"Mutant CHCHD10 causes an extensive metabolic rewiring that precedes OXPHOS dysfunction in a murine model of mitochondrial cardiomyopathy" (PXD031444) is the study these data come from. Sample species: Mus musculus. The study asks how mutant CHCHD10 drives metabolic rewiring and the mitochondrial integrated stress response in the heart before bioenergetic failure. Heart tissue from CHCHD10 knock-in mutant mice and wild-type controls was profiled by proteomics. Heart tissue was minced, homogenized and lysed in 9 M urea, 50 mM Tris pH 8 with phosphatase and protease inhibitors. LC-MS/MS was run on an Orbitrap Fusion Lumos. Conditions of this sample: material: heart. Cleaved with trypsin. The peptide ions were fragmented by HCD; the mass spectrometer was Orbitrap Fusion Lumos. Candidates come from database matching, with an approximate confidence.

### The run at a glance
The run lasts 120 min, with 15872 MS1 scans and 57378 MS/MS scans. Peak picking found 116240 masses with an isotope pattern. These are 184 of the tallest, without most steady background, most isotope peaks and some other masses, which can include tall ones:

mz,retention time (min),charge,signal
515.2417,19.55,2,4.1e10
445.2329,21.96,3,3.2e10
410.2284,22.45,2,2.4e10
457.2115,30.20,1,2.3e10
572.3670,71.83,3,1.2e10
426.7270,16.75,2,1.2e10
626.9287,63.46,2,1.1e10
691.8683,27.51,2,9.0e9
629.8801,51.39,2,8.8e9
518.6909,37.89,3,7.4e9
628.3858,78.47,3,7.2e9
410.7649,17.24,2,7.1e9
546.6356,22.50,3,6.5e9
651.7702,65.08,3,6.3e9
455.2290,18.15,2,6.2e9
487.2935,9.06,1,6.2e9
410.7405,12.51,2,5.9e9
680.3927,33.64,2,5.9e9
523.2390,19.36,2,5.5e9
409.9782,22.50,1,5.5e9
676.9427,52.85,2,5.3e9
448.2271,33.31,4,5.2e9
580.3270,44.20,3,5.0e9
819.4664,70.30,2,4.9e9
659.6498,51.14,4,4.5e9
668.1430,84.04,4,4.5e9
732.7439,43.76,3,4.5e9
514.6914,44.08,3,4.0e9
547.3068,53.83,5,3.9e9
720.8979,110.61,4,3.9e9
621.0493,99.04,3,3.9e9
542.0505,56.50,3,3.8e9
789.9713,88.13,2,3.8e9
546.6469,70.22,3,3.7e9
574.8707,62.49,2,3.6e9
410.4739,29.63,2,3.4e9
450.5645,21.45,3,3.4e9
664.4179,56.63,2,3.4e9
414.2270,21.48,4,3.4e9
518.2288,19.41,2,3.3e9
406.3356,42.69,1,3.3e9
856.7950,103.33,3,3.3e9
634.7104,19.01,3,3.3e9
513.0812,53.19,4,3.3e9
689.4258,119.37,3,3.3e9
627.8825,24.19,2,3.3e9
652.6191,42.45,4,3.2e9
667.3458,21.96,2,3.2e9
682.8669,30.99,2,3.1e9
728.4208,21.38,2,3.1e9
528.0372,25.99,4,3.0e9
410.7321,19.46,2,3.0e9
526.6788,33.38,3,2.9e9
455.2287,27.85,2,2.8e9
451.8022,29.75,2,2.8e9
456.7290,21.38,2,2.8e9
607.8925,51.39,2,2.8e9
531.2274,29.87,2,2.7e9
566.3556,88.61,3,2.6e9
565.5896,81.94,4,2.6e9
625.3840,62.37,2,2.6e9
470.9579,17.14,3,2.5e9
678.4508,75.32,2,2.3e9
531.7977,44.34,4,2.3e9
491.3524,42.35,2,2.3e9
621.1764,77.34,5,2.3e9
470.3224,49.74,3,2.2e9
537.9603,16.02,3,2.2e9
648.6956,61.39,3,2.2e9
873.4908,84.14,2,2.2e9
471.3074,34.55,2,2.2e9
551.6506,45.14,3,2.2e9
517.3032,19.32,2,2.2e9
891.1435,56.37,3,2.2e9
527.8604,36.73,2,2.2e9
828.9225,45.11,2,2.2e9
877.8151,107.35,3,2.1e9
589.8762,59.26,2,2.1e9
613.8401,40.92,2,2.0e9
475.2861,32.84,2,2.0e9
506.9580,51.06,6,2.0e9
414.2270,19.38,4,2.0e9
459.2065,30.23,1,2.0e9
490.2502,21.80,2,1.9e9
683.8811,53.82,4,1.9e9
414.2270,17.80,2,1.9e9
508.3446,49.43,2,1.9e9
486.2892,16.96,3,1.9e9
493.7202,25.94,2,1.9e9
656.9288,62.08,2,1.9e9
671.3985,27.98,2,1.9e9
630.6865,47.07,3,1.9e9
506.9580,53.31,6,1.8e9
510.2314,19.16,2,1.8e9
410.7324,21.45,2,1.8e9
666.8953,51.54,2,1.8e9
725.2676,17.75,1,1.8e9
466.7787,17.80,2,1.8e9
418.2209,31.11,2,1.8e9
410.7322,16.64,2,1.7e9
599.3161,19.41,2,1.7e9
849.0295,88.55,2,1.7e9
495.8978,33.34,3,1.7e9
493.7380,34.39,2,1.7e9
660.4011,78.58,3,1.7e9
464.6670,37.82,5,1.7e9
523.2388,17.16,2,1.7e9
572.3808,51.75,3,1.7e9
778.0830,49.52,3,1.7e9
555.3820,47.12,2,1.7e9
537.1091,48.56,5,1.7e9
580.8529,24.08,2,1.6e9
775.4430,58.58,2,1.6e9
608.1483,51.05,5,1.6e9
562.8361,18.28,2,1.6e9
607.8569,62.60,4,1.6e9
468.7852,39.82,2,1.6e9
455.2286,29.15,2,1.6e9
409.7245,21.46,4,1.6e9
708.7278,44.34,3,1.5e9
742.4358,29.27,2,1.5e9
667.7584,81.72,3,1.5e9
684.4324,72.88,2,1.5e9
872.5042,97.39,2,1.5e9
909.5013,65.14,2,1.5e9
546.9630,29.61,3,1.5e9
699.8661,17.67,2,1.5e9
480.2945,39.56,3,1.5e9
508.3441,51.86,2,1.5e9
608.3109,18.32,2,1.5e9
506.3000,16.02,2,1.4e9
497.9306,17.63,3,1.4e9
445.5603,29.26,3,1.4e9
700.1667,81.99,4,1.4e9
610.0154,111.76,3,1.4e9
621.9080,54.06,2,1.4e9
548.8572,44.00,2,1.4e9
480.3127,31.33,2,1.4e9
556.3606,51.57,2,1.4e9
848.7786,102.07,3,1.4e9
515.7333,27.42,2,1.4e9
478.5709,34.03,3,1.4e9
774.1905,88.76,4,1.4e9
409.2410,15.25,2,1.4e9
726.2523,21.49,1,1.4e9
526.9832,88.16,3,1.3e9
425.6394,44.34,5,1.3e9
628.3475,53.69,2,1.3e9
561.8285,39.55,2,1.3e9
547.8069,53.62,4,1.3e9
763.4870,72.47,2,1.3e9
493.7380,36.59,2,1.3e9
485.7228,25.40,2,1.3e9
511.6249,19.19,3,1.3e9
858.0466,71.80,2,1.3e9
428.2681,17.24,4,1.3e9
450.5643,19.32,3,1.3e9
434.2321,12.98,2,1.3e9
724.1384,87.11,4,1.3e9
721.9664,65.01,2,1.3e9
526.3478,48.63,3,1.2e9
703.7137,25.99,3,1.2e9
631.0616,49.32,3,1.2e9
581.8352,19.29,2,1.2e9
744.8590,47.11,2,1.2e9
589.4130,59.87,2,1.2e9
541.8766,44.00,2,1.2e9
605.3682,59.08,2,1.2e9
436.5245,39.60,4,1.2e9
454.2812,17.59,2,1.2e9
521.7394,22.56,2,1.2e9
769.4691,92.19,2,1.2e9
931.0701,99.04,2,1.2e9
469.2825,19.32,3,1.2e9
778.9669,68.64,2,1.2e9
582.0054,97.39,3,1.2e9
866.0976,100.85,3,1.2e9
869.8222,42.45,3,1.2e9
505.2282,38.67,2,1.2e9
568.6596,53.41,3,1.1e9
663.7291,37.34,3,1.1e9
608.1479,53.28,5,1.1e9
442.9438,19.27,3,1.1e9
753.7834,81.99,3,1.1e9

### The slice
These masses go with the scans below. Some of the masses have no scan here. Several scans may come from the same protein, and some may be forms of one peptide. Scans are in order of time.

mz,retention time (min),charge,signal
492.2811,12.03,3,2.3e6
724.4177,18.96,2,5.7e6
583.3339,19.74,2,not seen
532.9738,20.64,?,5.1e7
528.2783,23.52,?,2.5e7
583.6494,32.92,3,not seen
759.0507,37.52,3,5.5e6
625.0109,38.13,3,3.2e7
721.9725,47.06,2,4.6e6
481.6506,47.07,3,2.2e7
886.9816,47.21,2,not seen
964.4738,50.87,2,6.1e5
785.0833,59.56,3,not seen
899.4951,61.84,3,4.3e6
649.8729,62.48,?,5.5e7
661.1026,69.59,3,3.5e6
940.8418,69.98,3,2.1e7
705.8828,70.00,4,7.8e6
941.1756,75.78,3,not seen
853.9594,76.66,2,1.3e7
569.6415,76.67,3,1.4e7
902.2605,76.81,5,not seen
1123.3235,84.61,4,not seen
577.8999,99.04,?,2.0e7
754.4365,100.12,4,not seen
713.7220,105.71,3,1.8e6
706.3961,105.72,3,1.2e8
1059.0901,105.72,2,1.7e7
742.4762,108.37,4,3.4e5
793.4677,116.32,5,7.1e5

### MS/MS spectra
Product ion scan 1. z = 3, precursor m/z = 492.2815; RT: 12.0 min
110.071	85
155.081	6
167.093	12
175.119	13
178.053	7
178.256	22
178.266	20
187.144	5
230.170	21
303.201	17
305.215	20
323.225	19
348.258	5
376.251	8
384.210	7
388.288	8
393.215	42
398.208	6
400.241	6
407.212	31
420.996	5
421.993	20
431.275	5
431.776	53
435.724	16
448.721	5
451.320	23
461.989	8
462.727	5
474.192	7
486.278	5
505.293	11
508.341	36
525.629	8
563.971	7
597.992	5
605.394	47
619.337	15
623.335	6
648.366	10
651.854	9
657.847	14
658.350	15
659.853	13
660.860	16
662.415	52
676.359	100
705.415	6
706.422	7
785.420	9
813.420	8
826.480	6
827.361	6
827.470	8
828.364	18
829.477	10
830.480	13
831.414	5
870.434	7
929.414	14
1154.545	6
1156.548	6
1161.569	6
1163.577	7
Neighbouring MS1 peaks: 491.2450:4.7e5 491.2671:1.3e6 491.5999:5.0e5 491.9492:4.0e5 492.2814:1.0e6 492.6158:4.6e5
Assignment: (+304.21)-AEGGGHGPGK(+304.21)
Certainty: near certain
Protein: 5'-AMP-activated protein kinase subunit beta-2 (Prkab2, Q6PAM0)
Fragment matches: 451.320: y1; 508.341: y2; 605.394: y3; 303.201: y3²⁺; 662.415: y4; 400.241: y5²⁺; 376.251: b1; 505.293: b2; 619.337: b4; 676.359: b5; 813.420: b6; 407.212: b6²⁺; 870.434: b7; 435.724: b7²⁺; 658.350: b5-H2O; 398.208: b6-H2O²⁺; 348.258: a1; 648.366: a5; 785.420: a6; 486.278: p-H2O³⁺; 155.081: int GP; 110.071: immonium H; 305.215: intact tag

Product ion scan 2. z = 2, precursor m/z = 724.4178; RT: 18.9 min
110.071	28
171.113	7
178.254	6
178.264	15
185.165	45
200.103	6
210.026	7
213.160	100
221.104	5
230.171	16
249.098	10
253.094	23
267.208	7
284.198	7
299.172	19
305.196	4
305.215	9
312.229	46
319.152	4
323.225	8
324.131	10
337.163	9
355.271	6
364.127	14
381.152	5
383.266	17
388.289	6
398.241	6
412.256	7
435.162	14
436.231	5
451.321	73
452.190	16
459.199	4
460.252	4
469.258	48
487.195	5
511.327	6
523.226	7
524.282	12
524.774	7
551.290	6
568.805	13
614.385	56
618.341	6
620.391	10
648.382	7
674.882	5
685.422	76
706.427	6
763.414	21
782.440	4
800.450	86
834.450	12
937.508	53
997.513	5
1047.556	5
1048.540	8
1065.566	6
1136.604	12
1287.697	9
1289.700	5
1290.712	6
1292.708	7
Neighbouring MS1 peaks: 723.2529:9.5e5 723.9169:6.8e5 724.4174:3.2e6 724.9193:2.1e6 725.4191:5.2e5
Assignment: VLVAQHDAYK(+304.21)
Certainty: near certain
Protein: Electron transfer flavoprotein subunit alpha, mitochondrial (Etfa, Q99LC5)
Fragment matches: 451.321: y1; 614.385: y2; 685.422: y3; 800.450: y4; 937.508: y5; 469.258: y5²⁺; 1065.566: y6; 1136.604: y7; 568.805: y7²⁺; 618.341: y8²⁺; 674.882: y9²⁺; 213.160: b2; 312.229: b3; 383.266: b4; 511.327: b5; 648.382: b6; 763.414: b7; 834.450: b8; 997.513: b9; 782.440: y4-H2O; 460.252: y5-H2O²⁺; 1047.556: y6-H2O; 1048.540: y6-NH3; 524.282: y6-H2O²⁺; 524.774: y6-NH3²⁺; 185.165: a2; 355.271: a4; 620.391: a6; 171.113: int VA; 200.103: int AQ; 253.094: int HD; 284.198: int LVA; 299.172: int VAQ; 324.131: int HDA; 337.163: int AQH; 381.152: int QHD; 412.256: int LVAQ; 436.231: int VAQH; 452.190: int AQHD; 487.195: int HDAY; 110.071: immonium H; 305.215: intact tag

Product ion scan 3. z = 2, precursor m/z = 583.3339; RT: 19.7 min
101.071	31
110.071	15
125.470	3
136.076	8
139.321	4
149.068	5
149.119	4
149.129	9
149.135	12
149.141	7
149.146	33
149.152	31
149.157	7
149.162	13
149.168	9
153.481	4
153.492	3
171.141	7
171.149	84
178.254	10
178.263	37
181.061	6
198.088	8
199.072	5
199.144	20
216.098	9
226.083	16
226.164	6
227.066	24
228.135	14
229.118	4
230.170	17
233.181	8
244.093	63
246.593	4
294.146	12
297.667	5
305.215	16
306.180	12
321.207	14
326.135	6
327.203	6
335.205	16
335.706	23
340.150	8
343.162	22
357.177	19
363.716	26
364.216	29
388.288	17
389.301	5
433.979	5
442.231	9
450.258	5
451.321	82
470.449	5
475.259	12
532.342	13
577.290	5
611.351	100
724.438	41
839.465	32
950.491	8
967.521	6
Assignment: VVQDLC(+57.02)K(+304.21)
Certainty: near certain
Protein: Electron transfer flavoprotein subunit alpha, mitochondrial (Etfa, Q99LC5)
Fragment matches: 451.321: y1; 611.351: y2; 724.438: y3; 839.465: y4; 967.521: y5; 199.144: b2; 327.203: b3; 442.231: b4; 950.491: y5-NH3; 475.259: y5-H2O²⁺; 171.149: a2; 343.162: int VQD; 357.177: int QDL; 101.071: immonium Q; 305.215: intact tag

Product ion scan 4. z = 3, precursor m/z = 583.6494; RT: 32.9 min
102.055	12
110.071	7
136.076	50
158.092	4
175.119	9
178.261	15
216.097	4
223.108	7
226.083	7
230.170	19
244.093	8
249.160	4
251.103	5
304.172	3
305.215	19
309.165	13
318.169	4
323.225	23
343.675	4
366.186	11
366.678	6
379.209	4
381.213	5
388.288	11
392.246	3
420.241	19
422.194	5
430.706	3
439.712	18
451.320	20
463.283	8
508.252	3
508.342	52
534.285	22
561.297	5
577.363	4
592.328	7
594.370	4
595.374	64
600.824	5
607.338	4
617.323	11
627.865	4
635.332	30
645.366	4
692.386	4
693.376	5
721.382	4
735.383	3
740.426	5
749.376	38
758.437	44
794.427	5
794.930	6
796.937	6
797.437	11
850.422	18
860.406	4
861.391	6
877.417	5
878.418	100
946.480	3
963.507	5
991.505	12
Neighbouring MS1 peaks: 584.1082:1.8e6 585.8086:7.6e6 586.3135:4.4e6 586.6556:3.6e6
Assignment: (+304.21)-DNTNEIYSGK(+304.21)
Certainty: near certain
Protein: Integrin beta-1 (Itgb1, P09055)
Fragment matches: 451.320: y1; 508.342: y2; 595.374: y3; 758.437: y4; 420.241: b1; 534.285: b2; 635.332: b3; 749.376: b4; 878.418: b5; 991.505: b6; 577.363: y3-H2O; 740.426: y4-H2O; 617.323: b3-H2O; 860.406: b5-H2O; 861.391: b5-NH3; 392.246: a1; 607.338: a3; 721.382: a4; 850.422: a5; 963.507: a6; 216.097: int NT; 223.108: int YS-CO; 226.083: int NE-H2O; 244.093: int NE; 251.103: int YS; 102.055: immonium E; 136.076: immonium Y; 305.215: intact tag

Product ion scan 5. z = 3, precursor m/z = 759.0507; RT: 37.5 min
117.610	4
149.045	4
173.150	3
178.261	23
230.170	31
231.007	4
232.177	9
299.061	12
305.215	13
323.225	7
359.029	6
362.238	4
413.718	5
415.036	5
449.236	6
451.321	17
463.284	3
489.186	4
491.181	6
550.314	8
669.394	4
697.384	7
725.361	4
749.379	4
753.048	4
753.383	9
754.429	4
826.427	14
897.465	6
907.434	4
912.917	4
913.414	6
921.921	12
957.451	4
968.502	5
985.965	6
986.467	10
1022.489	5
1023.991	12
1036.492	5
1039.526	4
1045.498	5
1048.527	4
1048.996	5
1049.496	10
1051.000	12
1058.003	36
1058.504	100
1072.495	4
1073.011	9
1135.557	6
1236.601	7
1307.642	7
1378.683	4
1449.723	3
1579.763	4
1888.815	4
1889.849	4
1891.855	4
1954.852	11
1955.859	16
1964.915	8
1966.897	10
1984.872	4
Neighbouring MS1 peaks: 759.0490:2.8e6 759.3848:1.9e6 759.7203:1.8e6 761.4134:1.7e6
Assignment: (+304.21)-GTSFEAAATSGGSASSEK(+304.21) plus a sodium ion in place of a proton (+21.982 Da), site not determined
Certainty: very likely
Protein: Electron transfer flavoprotein subunit alpha, mitochondrial (Etfa, Q99LC5)
Fragment matches: 451.321: y1; 1048.527: y8; 1135.557: y9; 1236.601: y10; 1307.642: y11; 1378.683: y12; 1449.723: y13; 725.361: y13²⁺; 957.451: y17²⁺; 362.238: b1; 463.284: b2; 550.314: b3; 697.384: b4; 826.427: b5; 897.465: b6; 968.502: b7; 1039.526: b8; 669.394: a4; 753.048: p-H2O³⁺; 753.383: p-NH3³⁺; 305.215: intact tag

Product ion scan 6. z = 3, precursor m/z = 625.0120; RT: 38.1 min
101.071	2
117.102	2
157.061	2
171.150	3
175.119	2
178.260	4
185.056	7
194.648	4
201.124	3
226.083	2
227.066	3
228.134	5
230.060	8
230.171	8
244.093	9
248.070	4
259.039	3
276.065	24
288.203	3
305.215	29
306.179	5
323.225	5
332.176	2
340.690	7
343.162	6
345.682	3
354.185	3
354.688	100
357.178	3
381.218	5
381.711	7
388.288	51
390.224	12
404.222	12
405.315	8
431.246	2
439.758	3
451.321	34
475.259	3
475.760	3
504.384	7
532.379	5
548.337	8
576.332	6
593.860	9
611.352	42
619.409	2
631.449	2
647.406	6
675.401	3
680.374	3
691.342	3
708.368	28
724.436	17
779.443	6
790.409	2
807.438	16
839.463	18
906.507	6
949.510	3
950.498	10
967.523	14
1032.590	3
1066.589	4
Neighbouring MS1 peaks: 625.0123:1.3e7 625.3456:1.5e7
Compared with scan 3, this peptide measures about 707.36 Da heavier. Shared peaks include that scan's y1, y2, y3, y4 and y5. Shifted by that mass: scan 3's b2 to 906.507 (b5 here).
Assignment: C(+57.02)DK(+304.21)VVQDLC(+57.02)K(+304.21)
Certainty: near certain
Protein: Electron transfer flavoprotein subunit alpha, mitochondrial (Etfa, Q99LC5)
Fragment matches: 451.321: y1; 611.352: y2; 306.179: y2²⁺; 724.436: y3; 839.463: y4; 967.523: y5; 1066.589: y6; 276.065: b2; 708.368: b3; 354.688: b3²⁺; 807.438: b4; 404.222: b4²⁺; 906.507: b5; 949.510: y5-H2O; 950.498: y5-NH3; 475.259: y5-H2O²⁺; 691.342: b3-NH3; 345.682: b3-H2O²⁺; 790.409: b4-NH3; 248.070: a2; 680.374: a3; 779.443: a4; 228.134: int VQ; 244.093: int QD; 343.162: int VQD; 357.178: int QDL; 504.384: int K(+304.21)V-CO; 532.379: int K(+304.21)V; 548.337: int DK(+304.21); 631.449: int K(+304.21)VV; 647.406: int DK(+304.21)V; 101.071: immonium Q; 305.215: intact tag; 475.760: y5-H2O²⁺ 13C

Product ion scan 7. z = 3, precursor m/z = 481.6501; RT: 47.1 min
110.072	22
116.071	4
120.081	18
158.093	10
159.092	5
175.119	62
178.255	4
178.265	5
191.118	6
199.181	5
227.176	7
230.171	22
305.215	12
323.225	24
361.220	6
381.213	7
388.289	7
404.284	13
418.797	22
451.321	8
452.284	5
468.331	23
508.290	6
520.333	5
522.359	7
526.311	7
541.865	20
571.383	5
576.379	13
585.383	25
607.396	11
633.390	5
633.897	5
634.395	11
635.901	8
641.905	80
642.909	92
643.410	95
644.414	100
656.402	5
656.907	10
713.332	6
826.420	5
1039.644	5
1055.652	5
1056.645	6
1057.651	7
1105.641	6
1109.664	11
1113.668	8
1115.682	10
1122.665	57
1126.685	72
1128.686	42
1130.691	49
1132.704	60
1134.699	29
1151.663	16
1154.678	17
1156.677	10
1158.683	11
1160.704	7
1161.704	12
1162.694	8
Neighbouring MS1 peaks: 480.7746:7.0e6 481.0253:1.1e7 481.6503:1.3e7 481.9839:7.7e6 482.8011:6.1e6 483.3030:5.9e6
Assignment: (+304.21)-VK(+304.21)VFSVR
Certainty: near certain
Protein: Electron transfer flavoprotein subunit alpha, mitochondrial (Etfa, Q99LC5)
Fragment matches: 175.119: y1; 361.220: y3; 508.290: y4; 520.333: y6²⁺; 404.284: b1; 418.797: b2²⁺; 468.331: b3²⁺; 541.865: b4²⁺; 585.383: b5²⁺; 158.093: y1-NH3; 576.379: b5-H2O²⁺; 120.081: immonium F; 305.215: intact tag

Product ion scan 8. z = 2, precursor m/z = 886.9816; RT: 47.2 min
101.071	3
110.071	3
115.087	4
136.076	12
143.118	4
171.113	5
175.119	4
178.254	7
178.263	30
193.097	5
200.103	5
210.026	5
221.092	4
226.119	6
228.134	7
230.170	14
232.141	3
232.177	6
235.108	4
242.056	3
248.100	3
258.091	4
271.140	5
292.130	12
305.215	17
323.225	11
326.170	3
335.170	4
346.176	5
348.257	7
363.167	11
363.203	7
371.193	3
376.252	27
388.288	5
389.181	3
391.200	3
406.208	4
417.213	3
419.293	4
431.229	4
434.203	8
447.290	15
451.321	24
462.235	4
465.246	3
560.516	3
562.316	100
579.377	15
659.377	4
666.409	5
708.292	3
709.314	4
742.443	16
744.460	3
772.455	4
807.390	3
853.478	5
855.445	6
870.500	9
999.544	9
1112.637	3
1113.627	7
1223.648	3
Assignment: VAGYAAQLEQYQK(+304.21)
Certainty: near certain
Protein: Alpha-soluble NSF attachment protein (Napa, Q9DB05)
Fragment matches: 451.321: y1; 579.377: y2; 742.443: y3; 870.500: y4; 999.544: y5; 1112.637: y6; 171.113: b2; 228.134: b3; 391.200: b4; 462.235: b5; 853.478: y4-NH3; 143.118: a2; 363.203: a4; 271.140: int AAQ; 292.130: int AGY; 363.167: int AGYA; 371.193: int QLE; 434.203: int YAAQ; 101.071: immonium Q; 136.076: immonium Y; 305.215: intact tag

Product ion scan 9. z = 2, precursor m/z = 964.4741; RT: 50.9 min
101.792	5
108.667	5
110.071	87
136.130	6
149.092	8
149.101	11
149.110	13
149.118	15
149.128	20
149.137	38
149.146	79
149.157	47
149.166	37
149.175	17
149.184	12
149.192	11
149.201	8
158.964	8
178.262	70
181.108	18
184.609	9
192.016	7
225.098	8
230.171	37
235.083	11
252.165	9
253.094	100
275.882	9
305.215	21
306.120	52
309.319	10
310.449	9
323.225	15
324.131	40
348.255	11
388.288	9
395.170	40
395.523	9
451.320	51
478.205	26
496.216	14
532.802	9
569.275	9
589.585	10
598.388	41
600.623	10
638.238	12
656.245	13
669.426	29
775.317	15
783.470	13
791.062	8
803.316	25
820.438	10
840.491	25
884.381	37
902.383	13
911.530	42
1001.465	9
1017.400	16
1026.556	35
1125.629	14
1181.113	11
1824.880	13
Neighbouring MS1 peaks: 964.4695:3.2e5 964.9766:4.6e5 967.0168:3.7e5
Assignment: HDAATC(+57.02)FVDAGNAFK(+304.21)
Certainty: near certain
Protein: Alpha-soluble NSF attachment protein (Napa, Q9DB05)
Fragment matches: 451.320: y1; 598.388: y2; 669.426: y3; 783.470: y4; 840.491: y5; 911.530: y6; 1026.556: y7; 1125.629: y8; 253.094: b2; 324.131: b3; 395.170: b4; 496.216: b5; 656.245: b6; 803.316: b7; 902.383: b8; 235.083: b2-H2O; 306.120: b3-H2O; 478.205: b5-H2O; 638.238: b6-H2O; 884.381: b8-H2O; 225.098: a2; 775.317: a7; 110.071: immonium H; 305.215: intact tag

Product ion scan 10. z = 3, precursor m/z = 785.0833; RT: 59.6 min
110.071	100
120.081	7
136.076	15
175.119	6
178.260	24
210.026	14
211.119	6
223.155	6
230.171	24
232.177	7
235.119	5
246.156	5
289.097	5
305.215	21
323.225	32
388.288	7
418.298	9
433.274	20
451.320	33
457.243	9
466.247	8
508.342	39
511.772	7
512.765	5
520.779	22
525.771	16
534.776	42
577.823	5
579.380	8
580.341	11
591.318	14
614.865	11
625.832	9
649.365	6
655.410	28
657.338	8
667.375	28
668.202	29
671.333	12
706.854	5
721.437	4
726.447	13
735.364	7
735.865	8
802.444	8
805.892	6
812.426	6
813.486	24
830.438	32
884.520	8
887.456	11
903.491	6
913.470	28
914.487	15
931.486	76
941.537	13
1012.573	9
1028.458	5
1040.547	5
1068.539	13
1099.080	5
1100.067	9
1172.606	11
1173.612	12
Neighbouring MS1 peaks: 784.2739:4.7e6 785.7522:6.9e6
Assignment: (+304.21)-QFSYTHIC(+57.02)AGASAFGK(+304.21)
Certainty: near certain
Protein: Electron transfer flavoprotein subunit alpha, mitochondrial (Etfa, Q99LC5)
Fragment matches: 451.320: y1; 508.342: y2; 655.410: y3; 726.447: y4; 813.486: y5; 884.520: y6; 941.537: y7; 1012.573: y8; 1172.606: y9; 887.456: y14²⁺; 433.274: b1; 580.341: b2; 667.375: b3; 830.438: b4; 931.486: b5; 1068.539: b6; 534.776: b6²⁺; 591.318: b7²⁺; 671.333: b8²⁺; 706.854: b9²⁺; 735.364: b10²⁺; 649.365: b3-H2O; 812.426: b4-H2O; 913.470: b5-H2O; 525.771: b6-H2O²⁺; 802.444: a4; 903.491: a5; 1040.547: a6; 289.097: int C(+57.02)AG; 110.071: immonium H; 120.081: immonium F; 136.076: immonium Y; 305.215: intact tag; 735.865: b10²⁺ 13C; 1173.612: y9 13C

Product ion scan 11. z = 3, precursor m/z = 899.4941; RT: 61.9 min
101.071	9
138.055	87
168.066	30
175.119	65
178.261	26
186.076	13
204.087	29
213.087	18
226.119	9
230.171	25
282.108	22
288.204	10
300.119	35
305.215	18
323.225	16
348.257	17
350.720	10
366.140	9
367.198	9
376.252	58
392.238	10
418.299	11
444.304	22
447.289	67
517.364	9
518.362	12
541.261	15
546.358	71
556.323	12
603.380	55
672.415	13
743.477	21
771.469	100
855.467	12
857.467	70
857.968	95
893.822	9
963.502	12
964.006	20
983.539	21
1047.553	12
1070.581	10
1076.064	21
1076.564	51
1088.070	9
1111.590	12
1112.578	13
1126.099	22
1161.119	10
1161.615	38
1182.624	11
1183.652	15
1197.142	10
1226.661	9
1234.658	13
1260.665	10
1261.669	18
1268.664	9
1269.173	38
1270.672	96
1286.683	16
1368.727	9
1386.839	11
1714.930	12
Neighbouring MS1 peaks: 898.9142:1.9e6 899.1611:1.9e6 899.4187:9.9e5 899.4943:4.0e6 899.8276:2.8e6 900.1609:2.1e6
Assignment: (+304.21)-AAVGPAPDSLQVSAQQAEVELRR
Certainty: near certain
Protein: Rab-interacting lysosomal protein (Rilp, Q5ND29)
Fragment matches: 175.119: y1; 444.304: y3; 672.415: y5; 1286.683: y11; 857.467: y15²⁺; 963.502: y17²⁺; 1047.553: y19²⁺; 1076.064: y20²⁺; 1161.119: y22²⁺; 376.252: b1; 447.289: b2; 546.358: b3; 603.380: b4; 771.469: b6; 983.539: b8; 1070.581: b9; 556.323: y4-NH3; 855.467: y7-NH3; 1111.590: y9-NH3; 1182.624: y10-NH3; 1268.664: y11-H2O; 1368.727: y12-NH3; 348.257: a1; 518.362: a3; 743.477: a6; 893.822: p-NH3³⁺; 213.087: int PD; 226.119: int GPA; 282.108: int PDS-H2O; 300.119: int PDS; 541.261: int PDSLQ; 101.071: immonium Q; 305.215: intact tag; 857.968: y15²⁺ 13C; 964.006: y17²⁺ 13C; 1076.564: y20²⁺ 13C

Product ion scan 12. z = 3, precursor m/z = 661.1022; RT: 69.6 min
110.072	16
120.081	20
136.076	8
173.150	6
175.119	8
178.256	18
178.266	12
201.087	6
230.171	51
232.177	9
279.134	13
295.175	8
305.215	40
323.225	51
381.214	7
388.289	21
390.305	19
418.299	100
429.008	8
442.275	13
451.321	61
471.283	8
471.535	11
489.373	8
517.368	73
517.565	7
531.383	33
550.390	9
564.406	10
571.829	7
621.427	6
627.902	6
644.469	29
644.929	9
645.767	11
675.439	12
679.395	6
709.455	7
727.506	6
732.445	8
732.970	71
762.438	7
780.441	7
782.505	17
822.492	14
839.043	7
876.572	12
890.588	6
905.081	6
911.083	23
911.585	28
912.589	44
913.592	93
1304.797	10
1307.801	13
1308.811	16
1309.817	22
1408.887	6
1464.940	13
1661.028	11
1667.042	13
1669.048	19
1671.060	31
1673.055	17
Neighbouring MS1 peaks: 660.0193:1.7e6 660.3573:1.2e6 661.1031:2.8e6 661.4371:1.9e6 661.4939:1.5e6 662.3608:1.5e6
Assignment: not identified

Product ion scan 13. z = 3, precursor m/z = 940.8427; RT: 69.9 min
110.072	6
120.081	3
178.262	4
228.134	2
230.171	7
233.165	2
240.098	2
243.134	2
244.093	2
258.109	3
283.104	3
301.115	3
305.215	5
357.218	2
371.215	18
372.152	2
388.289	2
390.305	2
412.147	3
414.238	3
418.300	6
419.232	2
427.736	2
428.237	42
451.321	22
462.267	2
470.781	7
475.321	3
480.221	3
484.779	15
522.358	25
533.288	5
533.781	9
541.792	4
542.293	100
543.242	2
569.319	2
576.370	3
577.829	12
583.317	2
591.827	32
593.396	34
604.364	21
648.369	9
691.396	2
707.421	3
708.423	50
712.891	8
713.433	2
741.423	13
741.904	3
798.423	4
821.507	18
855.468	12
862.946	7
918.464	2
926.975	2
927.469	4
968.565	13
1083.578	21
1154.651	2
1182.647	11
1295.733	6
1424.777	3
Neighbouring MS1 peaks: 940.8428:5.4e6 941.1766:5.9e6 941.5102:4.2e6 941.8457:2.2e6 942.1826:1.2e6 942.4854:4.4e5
Assignment: (+304.21)-LGEHNIDVLEGNEQFINAAK(+304.21) as its M+1 isotope
Certainty: very likely
Protein: Trypsin (P00761, Sus scrofa), a common contaminant
Fragment matches: 451.321: y1; 522.358: y2; 593.396: y3; 418.300: b1; 475.321: b2; 604.364: b3; 741.423: b4; 371.215: b4²⁺; 855.468: b5; 428.237: b5²⁺; 484.779: b6²⁺; 1083.578: b7; 542.293: b7²⁺; 1182.647: b8; 591.827: b8²⁺; 1295.733: b9; 648.369: b9²⁺; 1424.777: b10; 712.891: b10²⁺; 798.423: b12²⁺; 862.946: b13²⁺; 926.975: b14²⁺; 419.232: b5-H2O²⁺; 533.288: b7-H2O²⁺; 533.781: b7-NH3²⁺; 583.317: b8-NH3²⁺; 918.464: b14-NH3²⁺; 390.305: a1; 576.370: a3; 713.433: a4; 1154.651: a8; 228.134: int NI; 240.098: int EQ-H2O; 243.134: int LE; 244.093: int NE; 258.109: int EQ; 283.104: int EGN-H2O; 301.115: int EGN; 372.152: int NEQ; 480.221: int HNID; 110.072: immonium H; 120.081: immonium F; 305.215: intact tag; 927.469: b14²⁺ 13C

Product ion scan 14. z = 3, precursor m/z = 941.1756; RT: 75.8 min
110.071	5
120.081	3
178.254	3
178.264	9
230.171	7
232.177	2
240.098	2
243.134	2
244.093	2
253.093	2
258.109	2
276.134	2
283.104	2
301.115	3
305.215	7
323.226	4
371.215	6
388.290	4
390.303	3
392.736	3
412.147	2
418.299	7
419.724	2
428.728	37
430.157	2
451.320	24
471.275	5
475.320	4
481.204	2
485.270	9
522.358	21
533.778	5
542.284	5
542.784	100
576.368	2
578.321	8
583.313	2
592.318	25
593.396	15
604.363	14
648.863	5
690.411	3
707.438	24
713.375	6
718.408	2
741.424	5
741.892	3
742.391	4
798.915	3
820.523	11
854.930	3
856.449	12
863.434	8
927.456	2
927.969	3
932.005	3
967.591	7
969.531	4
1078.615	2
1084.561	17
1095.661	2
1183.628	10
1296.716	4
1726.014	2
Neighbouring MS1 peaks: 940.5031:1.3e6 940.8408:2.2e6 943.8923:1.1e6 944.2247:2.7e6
Assignment: (+304.21)-LGEHN(+0.98)INVLEGNEQFVNSAK(+304.21)
Certainty: very likely
Protein: Trypsin-4 (Try4, Q9R0T7) (or a close relative)
Fragment matches: 451.320: y1; 522.358: y2; 418.299: b1; 475.320: b2; 604.363: b3; 741.424: b4; 371.215: b4²⁺; 856.449: b5; 428.728: b5²⁺; 969.531: b6; 485.270: b6²⁺; 419.724: b5-H2O²⁺; 533.778: b7-NH3²⁺; 583.313: b8-NH3²⁺; 390.303: a1; 576.368: a3; 283.104: int EGN-H2O; 301.115: int EGN; 430.157: int EGNE; 110.071: immonium H; 120.081: immonium F; 305.215: intact tag

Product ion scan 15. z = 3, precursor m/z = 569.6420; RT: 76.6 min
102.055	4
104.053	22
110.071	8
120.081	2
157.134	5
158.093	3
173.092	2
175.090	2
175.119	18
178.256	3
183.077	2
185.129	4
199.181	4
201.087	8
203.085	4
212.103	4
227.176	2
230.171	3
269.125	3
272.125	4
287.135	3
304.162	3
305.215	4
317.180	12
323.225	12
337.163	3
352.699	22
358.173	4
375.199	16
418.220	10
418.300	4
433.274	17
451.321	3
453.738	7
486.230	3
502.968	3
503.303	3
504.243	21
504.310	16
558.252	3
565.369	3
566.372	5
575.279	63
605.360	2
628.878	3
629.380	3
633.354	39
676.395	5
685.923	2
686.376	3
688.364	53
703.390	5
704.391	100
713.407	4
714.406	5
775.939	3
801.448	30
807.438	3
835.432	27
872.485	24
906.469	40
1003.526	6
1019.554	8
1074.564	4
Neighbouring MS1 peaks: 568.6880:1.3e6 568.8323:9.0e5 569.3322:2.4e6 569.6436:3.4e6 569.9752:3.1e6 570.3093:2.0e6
Assignment: (+304.21)-QAEAMALLAEAER
Certainty: near certain
Protein: Alpha-soluble NSF attachment protein (Napa, Q9DB05)
Fragment matches: 175.119: y1; 304.162: y2; 375.199: y3; 504.243: y4; 575.279: y5; 688.364: y6; 801.448: y7; 872.485: y8; 1003.526: y9; 1074.564: y10; 433.274: b1; 504.310: b2; 633.354: b3; 704.391: b4; 835.432: b5; 906.469: b6; 1019.554: b7; 158.093: y1-NH3; 287.135: y2-NH3; 358.173: y3-NH3; 486.230: y4-H2O; 558.252: y5-NH3; 686.376: b4-H2O; 605.360: a3; 676.395: a4; 807.438: a5; 157.134: int AL-CO; 173.092: int AE-CO; 175.090: int AM-CO; 183.077: int AE-H2O; 185.129: int AL; 199.181: int LL-CO; 201.087: int AE; 203.085: int AM; 227.176: int LL; 272.125: int AEA; 102.055: immonium E; 104.053: immonium M; 305.215: intact tag

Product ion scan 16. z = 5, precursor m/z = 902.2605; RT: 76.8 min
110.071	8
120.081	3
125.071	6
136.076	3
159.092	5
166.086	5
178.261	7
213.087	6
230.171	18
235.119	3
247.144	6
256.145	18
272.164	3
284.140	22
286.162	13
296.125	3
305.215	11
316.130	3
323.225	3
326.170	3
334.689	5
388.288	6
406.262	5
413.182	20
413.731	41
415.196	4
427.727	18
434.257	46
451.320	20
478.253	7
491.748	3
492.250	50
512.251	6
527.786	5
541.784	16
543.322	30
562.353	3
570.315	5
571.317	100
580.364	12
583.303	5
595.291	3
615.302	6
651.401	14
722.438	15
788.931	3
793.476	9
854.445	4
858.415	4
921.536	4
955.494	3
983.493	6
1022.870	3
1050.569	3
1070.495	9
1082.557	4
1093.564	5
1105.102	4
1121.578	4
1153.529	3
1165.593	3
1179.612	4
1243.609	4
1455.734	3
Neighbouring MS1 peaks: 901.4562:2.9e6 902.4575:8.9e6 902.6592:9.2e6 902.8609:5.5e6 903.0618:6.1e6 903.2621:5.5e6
Assignment: (+304.21)-EHPWEVM(+15.99)PDLYFYRDPEEIEK(+304.21)EEQAAAEK(+304.21)
Certainty: near certain
Protein: Small ribosomal subunit protein uS2 (Rpsa, P14206)
Fragment matches: 451.320: y1; 580.364: y2; 651.401: y3; 722.438: y4; 793.476: y5; 921.536: y6; 1050.569: y7; 1179.612: y8; 1105.102: y14²⁺; 1022.870: y20³⁺; 1093.564: y22³⁺; 434.257: b1; 571.317: b2; 286.162: b2²⁺; 334.689: b3²⁺; 854.445: b4; 427.727: b4²⁺; 983.493: b5; 492.250: b5²⁺; 1082.557: b6; 541.784: b6²⁺; 615.302: b7²⁺; 562.353: y2-H2O; 1165.593: b7-CH4SO; 406.262: a1; 543.322: a2; 955.494: a5; 213.087: int PD; 235.119: int HP; 256.145: int PW-CO; 284.140: int PW; 316.130: int WE; 326.170: int PDL; 413.182: int PWE; 415.196: int WEV; 512.251: int PWEV; 110.071: immonium H; 120.081: immonium F; 136.076: immonium Y; 159.092: immonium W; 305.215: intact tag

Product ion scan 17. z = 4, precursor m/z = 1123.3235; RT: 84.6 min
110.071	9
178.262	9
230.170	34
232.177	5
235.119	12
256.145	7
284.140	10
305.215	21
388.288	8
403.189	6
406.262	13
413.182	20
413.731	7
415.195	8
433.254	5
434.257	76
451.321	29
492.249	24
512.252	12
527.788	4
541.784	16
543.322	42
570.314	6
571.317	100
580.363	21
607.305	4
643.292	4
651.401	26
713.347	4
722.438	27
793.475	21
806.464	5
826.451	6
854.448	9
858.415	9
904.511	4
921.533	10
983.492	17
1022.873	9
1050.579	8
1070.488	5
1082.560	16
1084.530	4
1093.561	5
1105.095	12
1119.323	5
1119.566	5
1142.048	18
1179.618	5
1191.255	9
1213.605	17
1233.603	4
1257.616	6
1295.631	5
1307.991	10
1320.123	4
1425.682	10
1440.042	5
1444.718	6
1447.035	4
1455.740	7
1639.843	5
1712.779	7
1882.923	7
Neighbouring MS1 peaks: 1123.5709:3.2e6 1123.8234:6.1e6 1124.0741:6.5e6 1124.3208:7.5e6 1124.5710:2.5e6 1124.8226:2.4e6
Assignment: unknown

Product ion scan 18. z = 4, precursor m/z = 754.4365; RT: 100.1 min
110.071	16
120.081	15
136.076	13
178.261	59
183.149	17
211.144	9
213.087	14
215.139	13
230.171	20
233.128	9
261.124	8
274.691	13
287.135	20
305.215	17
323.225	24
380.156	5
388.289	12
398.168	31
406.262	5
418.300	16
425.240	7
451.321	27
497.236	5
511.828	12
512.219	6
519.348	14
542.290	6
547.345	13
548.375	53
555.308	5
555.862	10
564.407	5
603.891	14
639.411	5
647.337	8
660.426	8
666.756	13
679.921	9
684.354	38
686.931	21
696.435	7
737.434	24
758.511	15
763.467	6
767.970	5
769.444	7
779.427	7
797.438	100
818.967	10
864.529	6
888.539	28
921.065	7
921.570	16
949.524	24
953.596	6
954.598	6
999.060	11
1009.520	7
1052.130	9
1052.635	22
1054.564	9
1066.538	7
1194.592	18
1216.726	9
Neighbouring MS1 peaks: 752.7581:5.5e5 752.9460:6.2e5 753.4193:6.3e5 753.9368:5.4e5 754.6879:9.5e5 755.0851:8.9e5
Assignment: (+304.21)-TLPFYK(+304.21)DYFNVPYPLPK(+304.21)
Certainty: near certain
Protein: Puromycin-sensitive aminopeptidase (Npepps, Q11011)
Fragment matches: 451.321: y1; 548.375: y2; 274.691: y2²⁺; 758.511: y4; 921.570: y5; 406.262: b1; 519.348: b2; 763.467: b4; 679.921: b6²⁺; 737.434: b7²⁺; 818.967: b8²⁺; 949.524: b10²⁺; 999.060: b11²⁺; 120.081: immonium F; 136.076: immonium Y; 305.215: intact tag

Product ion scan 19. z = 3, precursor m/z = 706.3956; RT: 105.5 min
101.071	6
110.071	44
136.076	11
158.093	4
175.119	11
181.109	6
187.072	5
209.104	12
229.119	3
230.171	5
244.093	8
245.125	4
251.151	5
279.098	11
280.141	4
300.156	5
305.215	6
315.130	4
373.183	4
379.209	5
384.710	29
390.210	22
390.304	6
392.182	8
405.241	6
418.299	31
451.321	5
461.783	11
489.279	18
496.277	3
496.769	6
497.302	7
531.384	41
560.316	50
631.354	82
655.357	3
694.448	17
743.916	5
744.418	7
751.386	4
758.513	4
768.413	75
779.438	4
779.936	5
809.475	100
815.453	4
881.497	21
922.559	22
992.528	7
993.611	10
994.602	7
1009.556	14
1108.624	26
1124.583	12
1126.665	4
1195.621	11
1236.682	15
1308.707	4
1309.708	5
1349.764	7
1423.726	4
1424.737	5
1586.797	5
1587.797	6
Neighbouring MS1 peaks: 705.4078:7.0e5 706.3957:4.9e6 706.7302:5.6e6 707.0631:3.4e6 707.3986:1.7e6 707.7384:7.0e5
Assignment: (+304.21)-LLYDLADQLHAAVGASR
Certainty: near certain
Protein: Electron transfer flavoprotein subunit alpha, mitochondrial (Etfa, Q99LC5)
Fragment matches: 175.119: y1; 390.210: y4; 489.279: y5; 560.316: y6; 631.354: y7; 768.413: y8; 384.710: y8²⁺; 881.497: y9; 1009.556: y10; 1124.583: y11; 1195.621: y12; 1308.707: y13; 1423.726: y14; 1586.797: y15; 418.299: b1; 531.384: b2; 694.448: b3; 809.475: b4; 922.559: b5; 1108.624: b7; 1236.682: b8; 1349.764: b9; 743.916: b10²⁺; 779.438: b11²⁺; 158.093: y1-NH3; 245.125: y2-NH3; 373.183: y4-NH3; 751.386: y8-NH3; 992.528: y10-NH3; 496.277: y10-H2O²⁺; 496.769: y10-NH3²⁺; 390.304: a1; 181.109: int HA-CO; 187.072: int AD; 209.104: int HA; 229.119: int DL; 244.093: int DQ; 251.151: int LH; 279.098: int YD; 280.141: int HAA; 300.156: int DLA; 315.130: int ADQ; 379.209: int QLH; 392.182: int LYD; 101.071: immonium Q; 110.071: immonium H; 136.076: immonium Y; 305.215: intact tag; 744.418: b10²⁺ 13C; 779.936: b11²⁺ 13C; 1309.708: y13 13C; 1424.737: y14 13C; 1587.797: y15 13C

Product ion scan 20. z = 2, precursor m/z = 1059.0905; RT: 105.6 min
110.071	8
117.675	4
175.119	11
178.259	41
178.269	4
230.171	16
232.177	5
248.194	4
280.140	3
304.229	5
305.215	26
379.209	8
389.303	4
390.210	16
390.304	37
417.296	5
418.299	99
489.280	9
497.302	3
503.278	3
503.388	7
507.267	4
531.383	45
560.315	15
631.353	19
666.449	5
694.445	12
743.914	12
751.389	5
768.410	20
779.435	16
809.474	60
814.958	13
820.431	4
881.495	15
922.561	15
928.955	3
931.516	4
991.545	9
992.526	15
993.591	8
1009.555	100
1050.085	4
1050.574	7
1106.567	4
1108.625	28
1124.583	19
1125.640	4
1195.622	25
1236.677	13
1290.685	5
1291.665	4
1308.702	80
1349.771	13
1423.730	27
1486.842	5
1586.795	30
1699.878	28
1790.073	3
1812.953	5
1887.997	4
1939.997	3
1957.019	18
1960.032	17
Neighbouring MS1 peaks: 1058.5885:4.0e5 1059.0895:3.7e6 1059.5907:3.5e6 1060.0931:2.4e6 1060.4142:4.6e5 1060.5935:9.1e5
Same neutral mass as scan 19, in a different charge state and at about the same time. Shared peaks include that scan's y8, y9, y10, y11, y12, y13, y14 and y15.
Assignment: (+304.21)-LLYDLADQLHAAVGASR
Certainty: near certain
Protein: Electron transfer flavoprotein subunit alpha, mitochondrial (Etfa, Q99LC5)
Fragment matches: 175.119: y1; 390.210: y4; 489.280: y5; 560.315: y6; 631.353: y7; 768.410: y8; 881.495: y9; 1009.555: y10; 1124.583: y11; 1195.622: y12; 1308.702: y13; 1423.730: y14; 1586.795: y15; 1699.878: y16; 418.299: b1; 531.383: b2; 694.445: b3; 809.474: b4; 922.561: b5; 993.591: b6; 1108.625: b7; 1236.677: b8; 1349.771: b9; 743.914: b10²⁺; 779.435: b11²⁺; 814.958: b12²⁺; 751.389: y8-NH3; 991.545: y10-H2O; 992.526: y10-NH3; 1106.567: y11-H2O; 1290.685: y13-H2O; 390.304: a1; 503.388: a2; 666.449: a3; 1050.085: p-H2O²⁺; 1050.574: p-NH3²⁺; 280.140: int HAA; 379.209: int QLH; 110.071: immonium H; 305.215: intact tag

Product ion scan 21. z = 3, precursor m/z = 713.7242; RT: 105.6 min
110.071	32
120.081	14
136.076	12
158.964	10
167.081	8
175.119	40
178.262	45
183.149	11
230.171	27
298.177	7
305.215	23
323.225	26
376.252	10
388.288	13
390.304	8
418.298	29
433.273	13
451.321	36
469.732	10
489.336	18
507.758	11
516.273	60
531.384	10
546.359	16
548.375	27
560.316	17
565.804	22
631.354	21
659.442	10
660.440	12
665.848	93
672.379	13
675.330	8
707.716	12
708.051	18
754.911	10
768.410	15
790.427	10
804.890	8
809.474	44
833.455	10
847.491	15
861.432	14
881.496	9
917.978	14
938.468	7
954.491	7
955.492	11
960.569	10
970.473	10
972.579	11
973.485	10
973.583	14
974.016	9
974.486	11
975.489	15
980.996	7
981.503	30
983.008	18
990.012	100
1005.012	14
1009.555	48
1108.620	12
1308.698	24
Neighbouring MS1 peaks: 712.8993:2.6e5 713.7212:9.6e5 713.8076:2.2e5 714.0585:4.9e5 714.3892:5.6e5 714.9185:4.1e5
Against scan 20, the neutral mass is about 21.98 Da heavier. The peaks in common include that scan's b2, b4, y1, y6, y7, y8, y9 and y10. Shifted by that mass, divided by the ion's charge: that scan's b10²⁺ to 754.911, b11²⁺ to 790.427.
Assignment: (+304.21)-LLYDLADQLHAAVGASR with a sodium ion in place of a proton (+21.982 Da); the site is not settled
Certainty: very likely
Protein: Electron transfer flavoprotein subunit alpha, mitochondrial (Etfa, Q99LC5)
Fragment matches: 175.119: y1; 560.316: y6; 631.354: y7; 768.410: y8; 881.496: y9; 1009.555: y10; 665.848: y13²⁺; 804.890: y15²⁺; 861.432: y16²⁺; 418.298: b1; 531.384: b2; 809.474: b4; 754.911: b10²⁺; 790.427: b11²⁺; 974.016: b16-H2O²⁺; 390.304: a1; 707.716: p-H2O³⁺; 708.051: p-NH3³⁺; 110.071: immonium H; 136.076: immonium Y; 305.215: intact tag

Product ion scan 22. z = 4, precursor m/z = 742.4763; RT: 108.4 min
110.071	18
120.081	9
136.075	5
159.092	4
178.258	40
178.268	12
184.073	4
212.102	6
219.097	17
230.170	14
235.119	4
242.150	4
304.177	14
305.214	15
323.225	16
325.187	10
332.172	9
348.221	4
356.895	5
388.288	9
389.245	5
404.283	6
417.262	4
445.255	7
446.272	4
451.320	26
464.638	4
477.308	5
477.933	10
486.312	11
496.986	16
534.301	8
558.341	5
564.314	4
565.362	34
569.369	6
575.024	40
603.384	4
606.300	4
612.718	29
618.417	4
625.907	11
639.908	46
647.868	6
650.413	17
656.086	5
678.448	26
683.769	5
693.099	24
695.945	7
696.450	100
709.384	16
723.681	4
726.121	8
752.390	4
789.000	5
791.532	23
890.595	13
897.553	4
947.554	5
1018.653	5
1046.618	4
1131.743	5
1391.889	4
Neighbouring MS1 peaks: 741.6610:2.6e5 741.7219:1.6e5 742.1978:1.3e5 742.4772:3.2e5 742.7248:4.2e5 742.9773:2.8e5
Assignment: (+304.21)-FK(+304.21)SPPILPPHLLQVILNK(+304.21)
Certainty: near certain
Protein: 5'-AMP-activated protein kinase subunit beta-2 (Prkab2, Q6PAM0)
Fragment matches: 451.320: y1; 565.362: y2; 678.448: y3; 791.532: y4; 890.595: y5; 1018.653: y6; 1131.743: y7; 486.312: b3²⁺; 639.908: b6²⁺; 1391.889: b7; 696.450: b7²⁺; 575.024: b10³⁺; 612.718: b11³⁺; 650.413: b12³⁺; 693.099: b13³⁺; 726.121: b14³⁺; 477.308: b3-H2O²⁺; 235.119: int PH; 242.150: int LQ; 332.172: int PPH; 445.255: int LPPH; 558.341: int PPHLL; 110.071: immonium H; 120.081: immonium F; 305.214: intact tag

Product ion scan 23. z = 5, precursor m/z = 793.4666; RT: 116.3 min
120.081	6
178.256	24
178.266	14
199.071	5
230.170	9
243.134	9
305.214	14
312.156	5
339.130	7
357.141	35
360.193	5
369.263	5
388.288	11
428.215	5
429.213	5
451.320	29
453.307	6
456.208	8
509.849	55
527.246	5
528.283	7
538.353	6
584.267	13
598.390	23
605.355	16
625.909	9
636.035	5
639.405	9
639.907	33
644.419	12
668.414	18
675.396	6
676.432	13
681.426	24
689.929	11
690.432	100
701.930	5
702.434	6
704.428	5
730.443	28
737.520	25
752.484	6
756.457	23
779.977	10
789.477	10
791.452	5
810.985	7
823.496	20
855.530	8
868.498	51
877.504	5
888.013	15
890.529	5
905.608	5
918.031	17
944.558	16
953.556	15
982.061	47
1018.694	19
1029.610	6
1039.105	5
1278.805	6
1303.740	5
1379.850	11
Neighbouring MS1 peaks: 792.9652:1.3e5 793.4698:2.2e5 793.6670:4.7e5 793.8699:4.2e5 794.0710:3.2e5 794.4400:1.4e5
Assignment: (+304.21)-K(+304.21)PALPYTPGSDVAGIIESVGDK(+304.21)VSAFK(+304.21)
Certainty: near certain
Protein: Quinone oxidoreductase (Cryz, P47199)
Fragment matches: 451.320: y1; 598.390: y2; 756.457: y4; 855.530: y5; 644.419: y6²⁺; 701.930: y7²⁺; 730.443: y8²⁺; 779.977: y9²⁺; 823.496: y10²⁺; 888.013: y11²⁺; 944.558: y12²⁺; 1029.610: y14²⁺; 737.520: b1; 369.263: b1²⁺; 905.608: b3; 453.307: b3²⁺; 1018.694: b4; 509.849: b4²⁺; 1278.805: b6; 639.907: b6²⁺; 1379.850: b7; 690.432: b7²⁺; 810.985: b10²⁺; 868.498: b11²⁺; 918.031: b12²⁺; 953.556: b13²⁺; 982.061: b14²⁺; 681.426: b7-H2O²⁺; 243.134: int IE; 357.141: int PGSD; 456.208: int PGSDV; 527.246: int PGSDVA; 605.355: int GDK(+304.21); 704.428: int VGDK(+304.21); 120.081: immonium F; 305.214: intact tag; 702.434: y7²⁺ 13C

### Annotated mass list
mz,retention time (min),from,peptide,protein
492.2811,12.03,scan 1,(+304.21)-AEGGGHGPGK(+304.21),Prkab2
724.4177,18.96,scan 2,VLVAQHDAYK(+304.21),Etfa
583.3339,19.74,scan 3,VVQDLC(+57.02)K(+304.21),Etfa
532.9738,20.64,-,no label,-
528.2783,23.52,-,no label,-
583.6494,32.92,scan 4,(+304.21)-DNTNEIYSGK(+304.21),Itgb1
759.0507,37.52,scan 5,"(+304.21)-GTSFEAAATSGGSASSEK(+304.21) plus a sodium ion in place of a proton (+21.982 Da), site not determined",Etfa
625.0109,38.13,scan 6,C(+57.02)DK(+304.21)VVQDLC(+57.02)K(+304.21),Etfa
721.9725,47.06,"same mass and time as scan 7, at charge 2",(+304.21)-VK(+304.21)VFSVR,Etfa
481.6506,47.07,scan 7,(+304.21)-VK(+304.21)VFSVR,Etfa
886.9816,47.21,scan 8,VAGYAAQLEQYQK(+304.21),Napa
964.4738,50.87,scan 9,HDAATC(+57.02)FVDAGNAFK(+304.21),Napa
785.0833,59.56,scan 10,(+304.21)-QFSYTHIC(+57.02)AGASAFGK(+304.21),Etfa
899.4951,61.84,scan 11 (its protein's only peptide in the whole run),(+304.21)-AAVGPAPDSLQVSAQQAEVELRR,Rilp (rests on one peptide)
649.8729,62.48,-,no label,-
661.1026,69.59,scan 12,no label,-
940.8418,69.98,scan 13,(+304.21)-LGEHNIDVLEGNEQFINAAK(+304.21) as its M+1 isotope,"Trypsin (P00761) of Sus scrofa, a contaminant"
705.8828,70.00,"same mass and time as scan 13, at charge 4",(+304.21)-LGEHNIDVLEGNEQFINAAK(+304.21) as its M+1 isotope,"Trypsin (P00761) of Sus scrofa, a contaminant"
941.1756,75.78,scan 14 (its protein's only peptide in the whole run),(+304.21)-LGEHN(+0.98)INVLEGNEQFVNSAK(+304.21),Try4 (or a close relative) (rests on one peptide)
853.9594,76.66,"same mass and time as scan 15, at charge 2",(+304.21)-QAEAMALLAEAER,Napa
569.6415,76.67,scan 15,(+304.21)-QAEAMALLAEAER,Napa
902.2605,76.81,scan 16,(+304.21)-EHPWEVM(+15.99)PDLYFYRDPEEIEK(+304.21)EEQAAAEK(+304.21),Rpsa
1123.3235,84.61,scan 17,no label,-
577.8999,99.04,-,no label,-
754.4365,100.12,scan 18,(+304.21)-TLPFYK(+304.21)DYFNVPYPLPK(+304.21),Npepps
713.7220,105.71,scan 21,(+304.21)-LLYDLADQLHAAVGASR + a sodium ion in place of a proton (+21.982 Da) (site open),Etfa
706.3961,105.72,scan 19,(+304.21)-LLYDLADQLHAAVGASR,Etfa
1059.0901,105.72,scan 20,(+304.21)-LLYDLADQLHAAVGASR,Etfa
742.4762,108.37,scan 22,(+304.21)-FK(+304.21)SPPILPPHLLQVILNK(+304.21),Prkab2
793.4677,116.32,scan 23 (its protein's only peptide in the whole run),(+304.21)-K(+304.21)PALPYTPGSDVAGIIESVGDK(+304.21)VSAFK(+304.21),Cryz (rests on one peptide)

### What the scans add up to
- Scans 1 and 22: 2 peptides of 5'-AMP-activated protein kinase subunit beta-2 (Prkab2, Q6PAM0). These scans cover residues 21-30 and 201-218 of its 271 residues.
- Scans 2, 3, 5, 6, 7, 10, 19, 20 and 21: 7 peptides of Electron transfer flavoprotein subunit alpha, mitochondrial (Etfa, Q99LC5). These scans cover residues 60-69, 76-85, 102-117, 163-187 and 233-249 of its 333 residues.
- Scans 8, 9 and 15: 3 peptides of Alpha-soluble NSF attachment protein (Napa, Q9DB05). These scans cover residues 7-19, 79-93 and 168-180 of its 295 residues.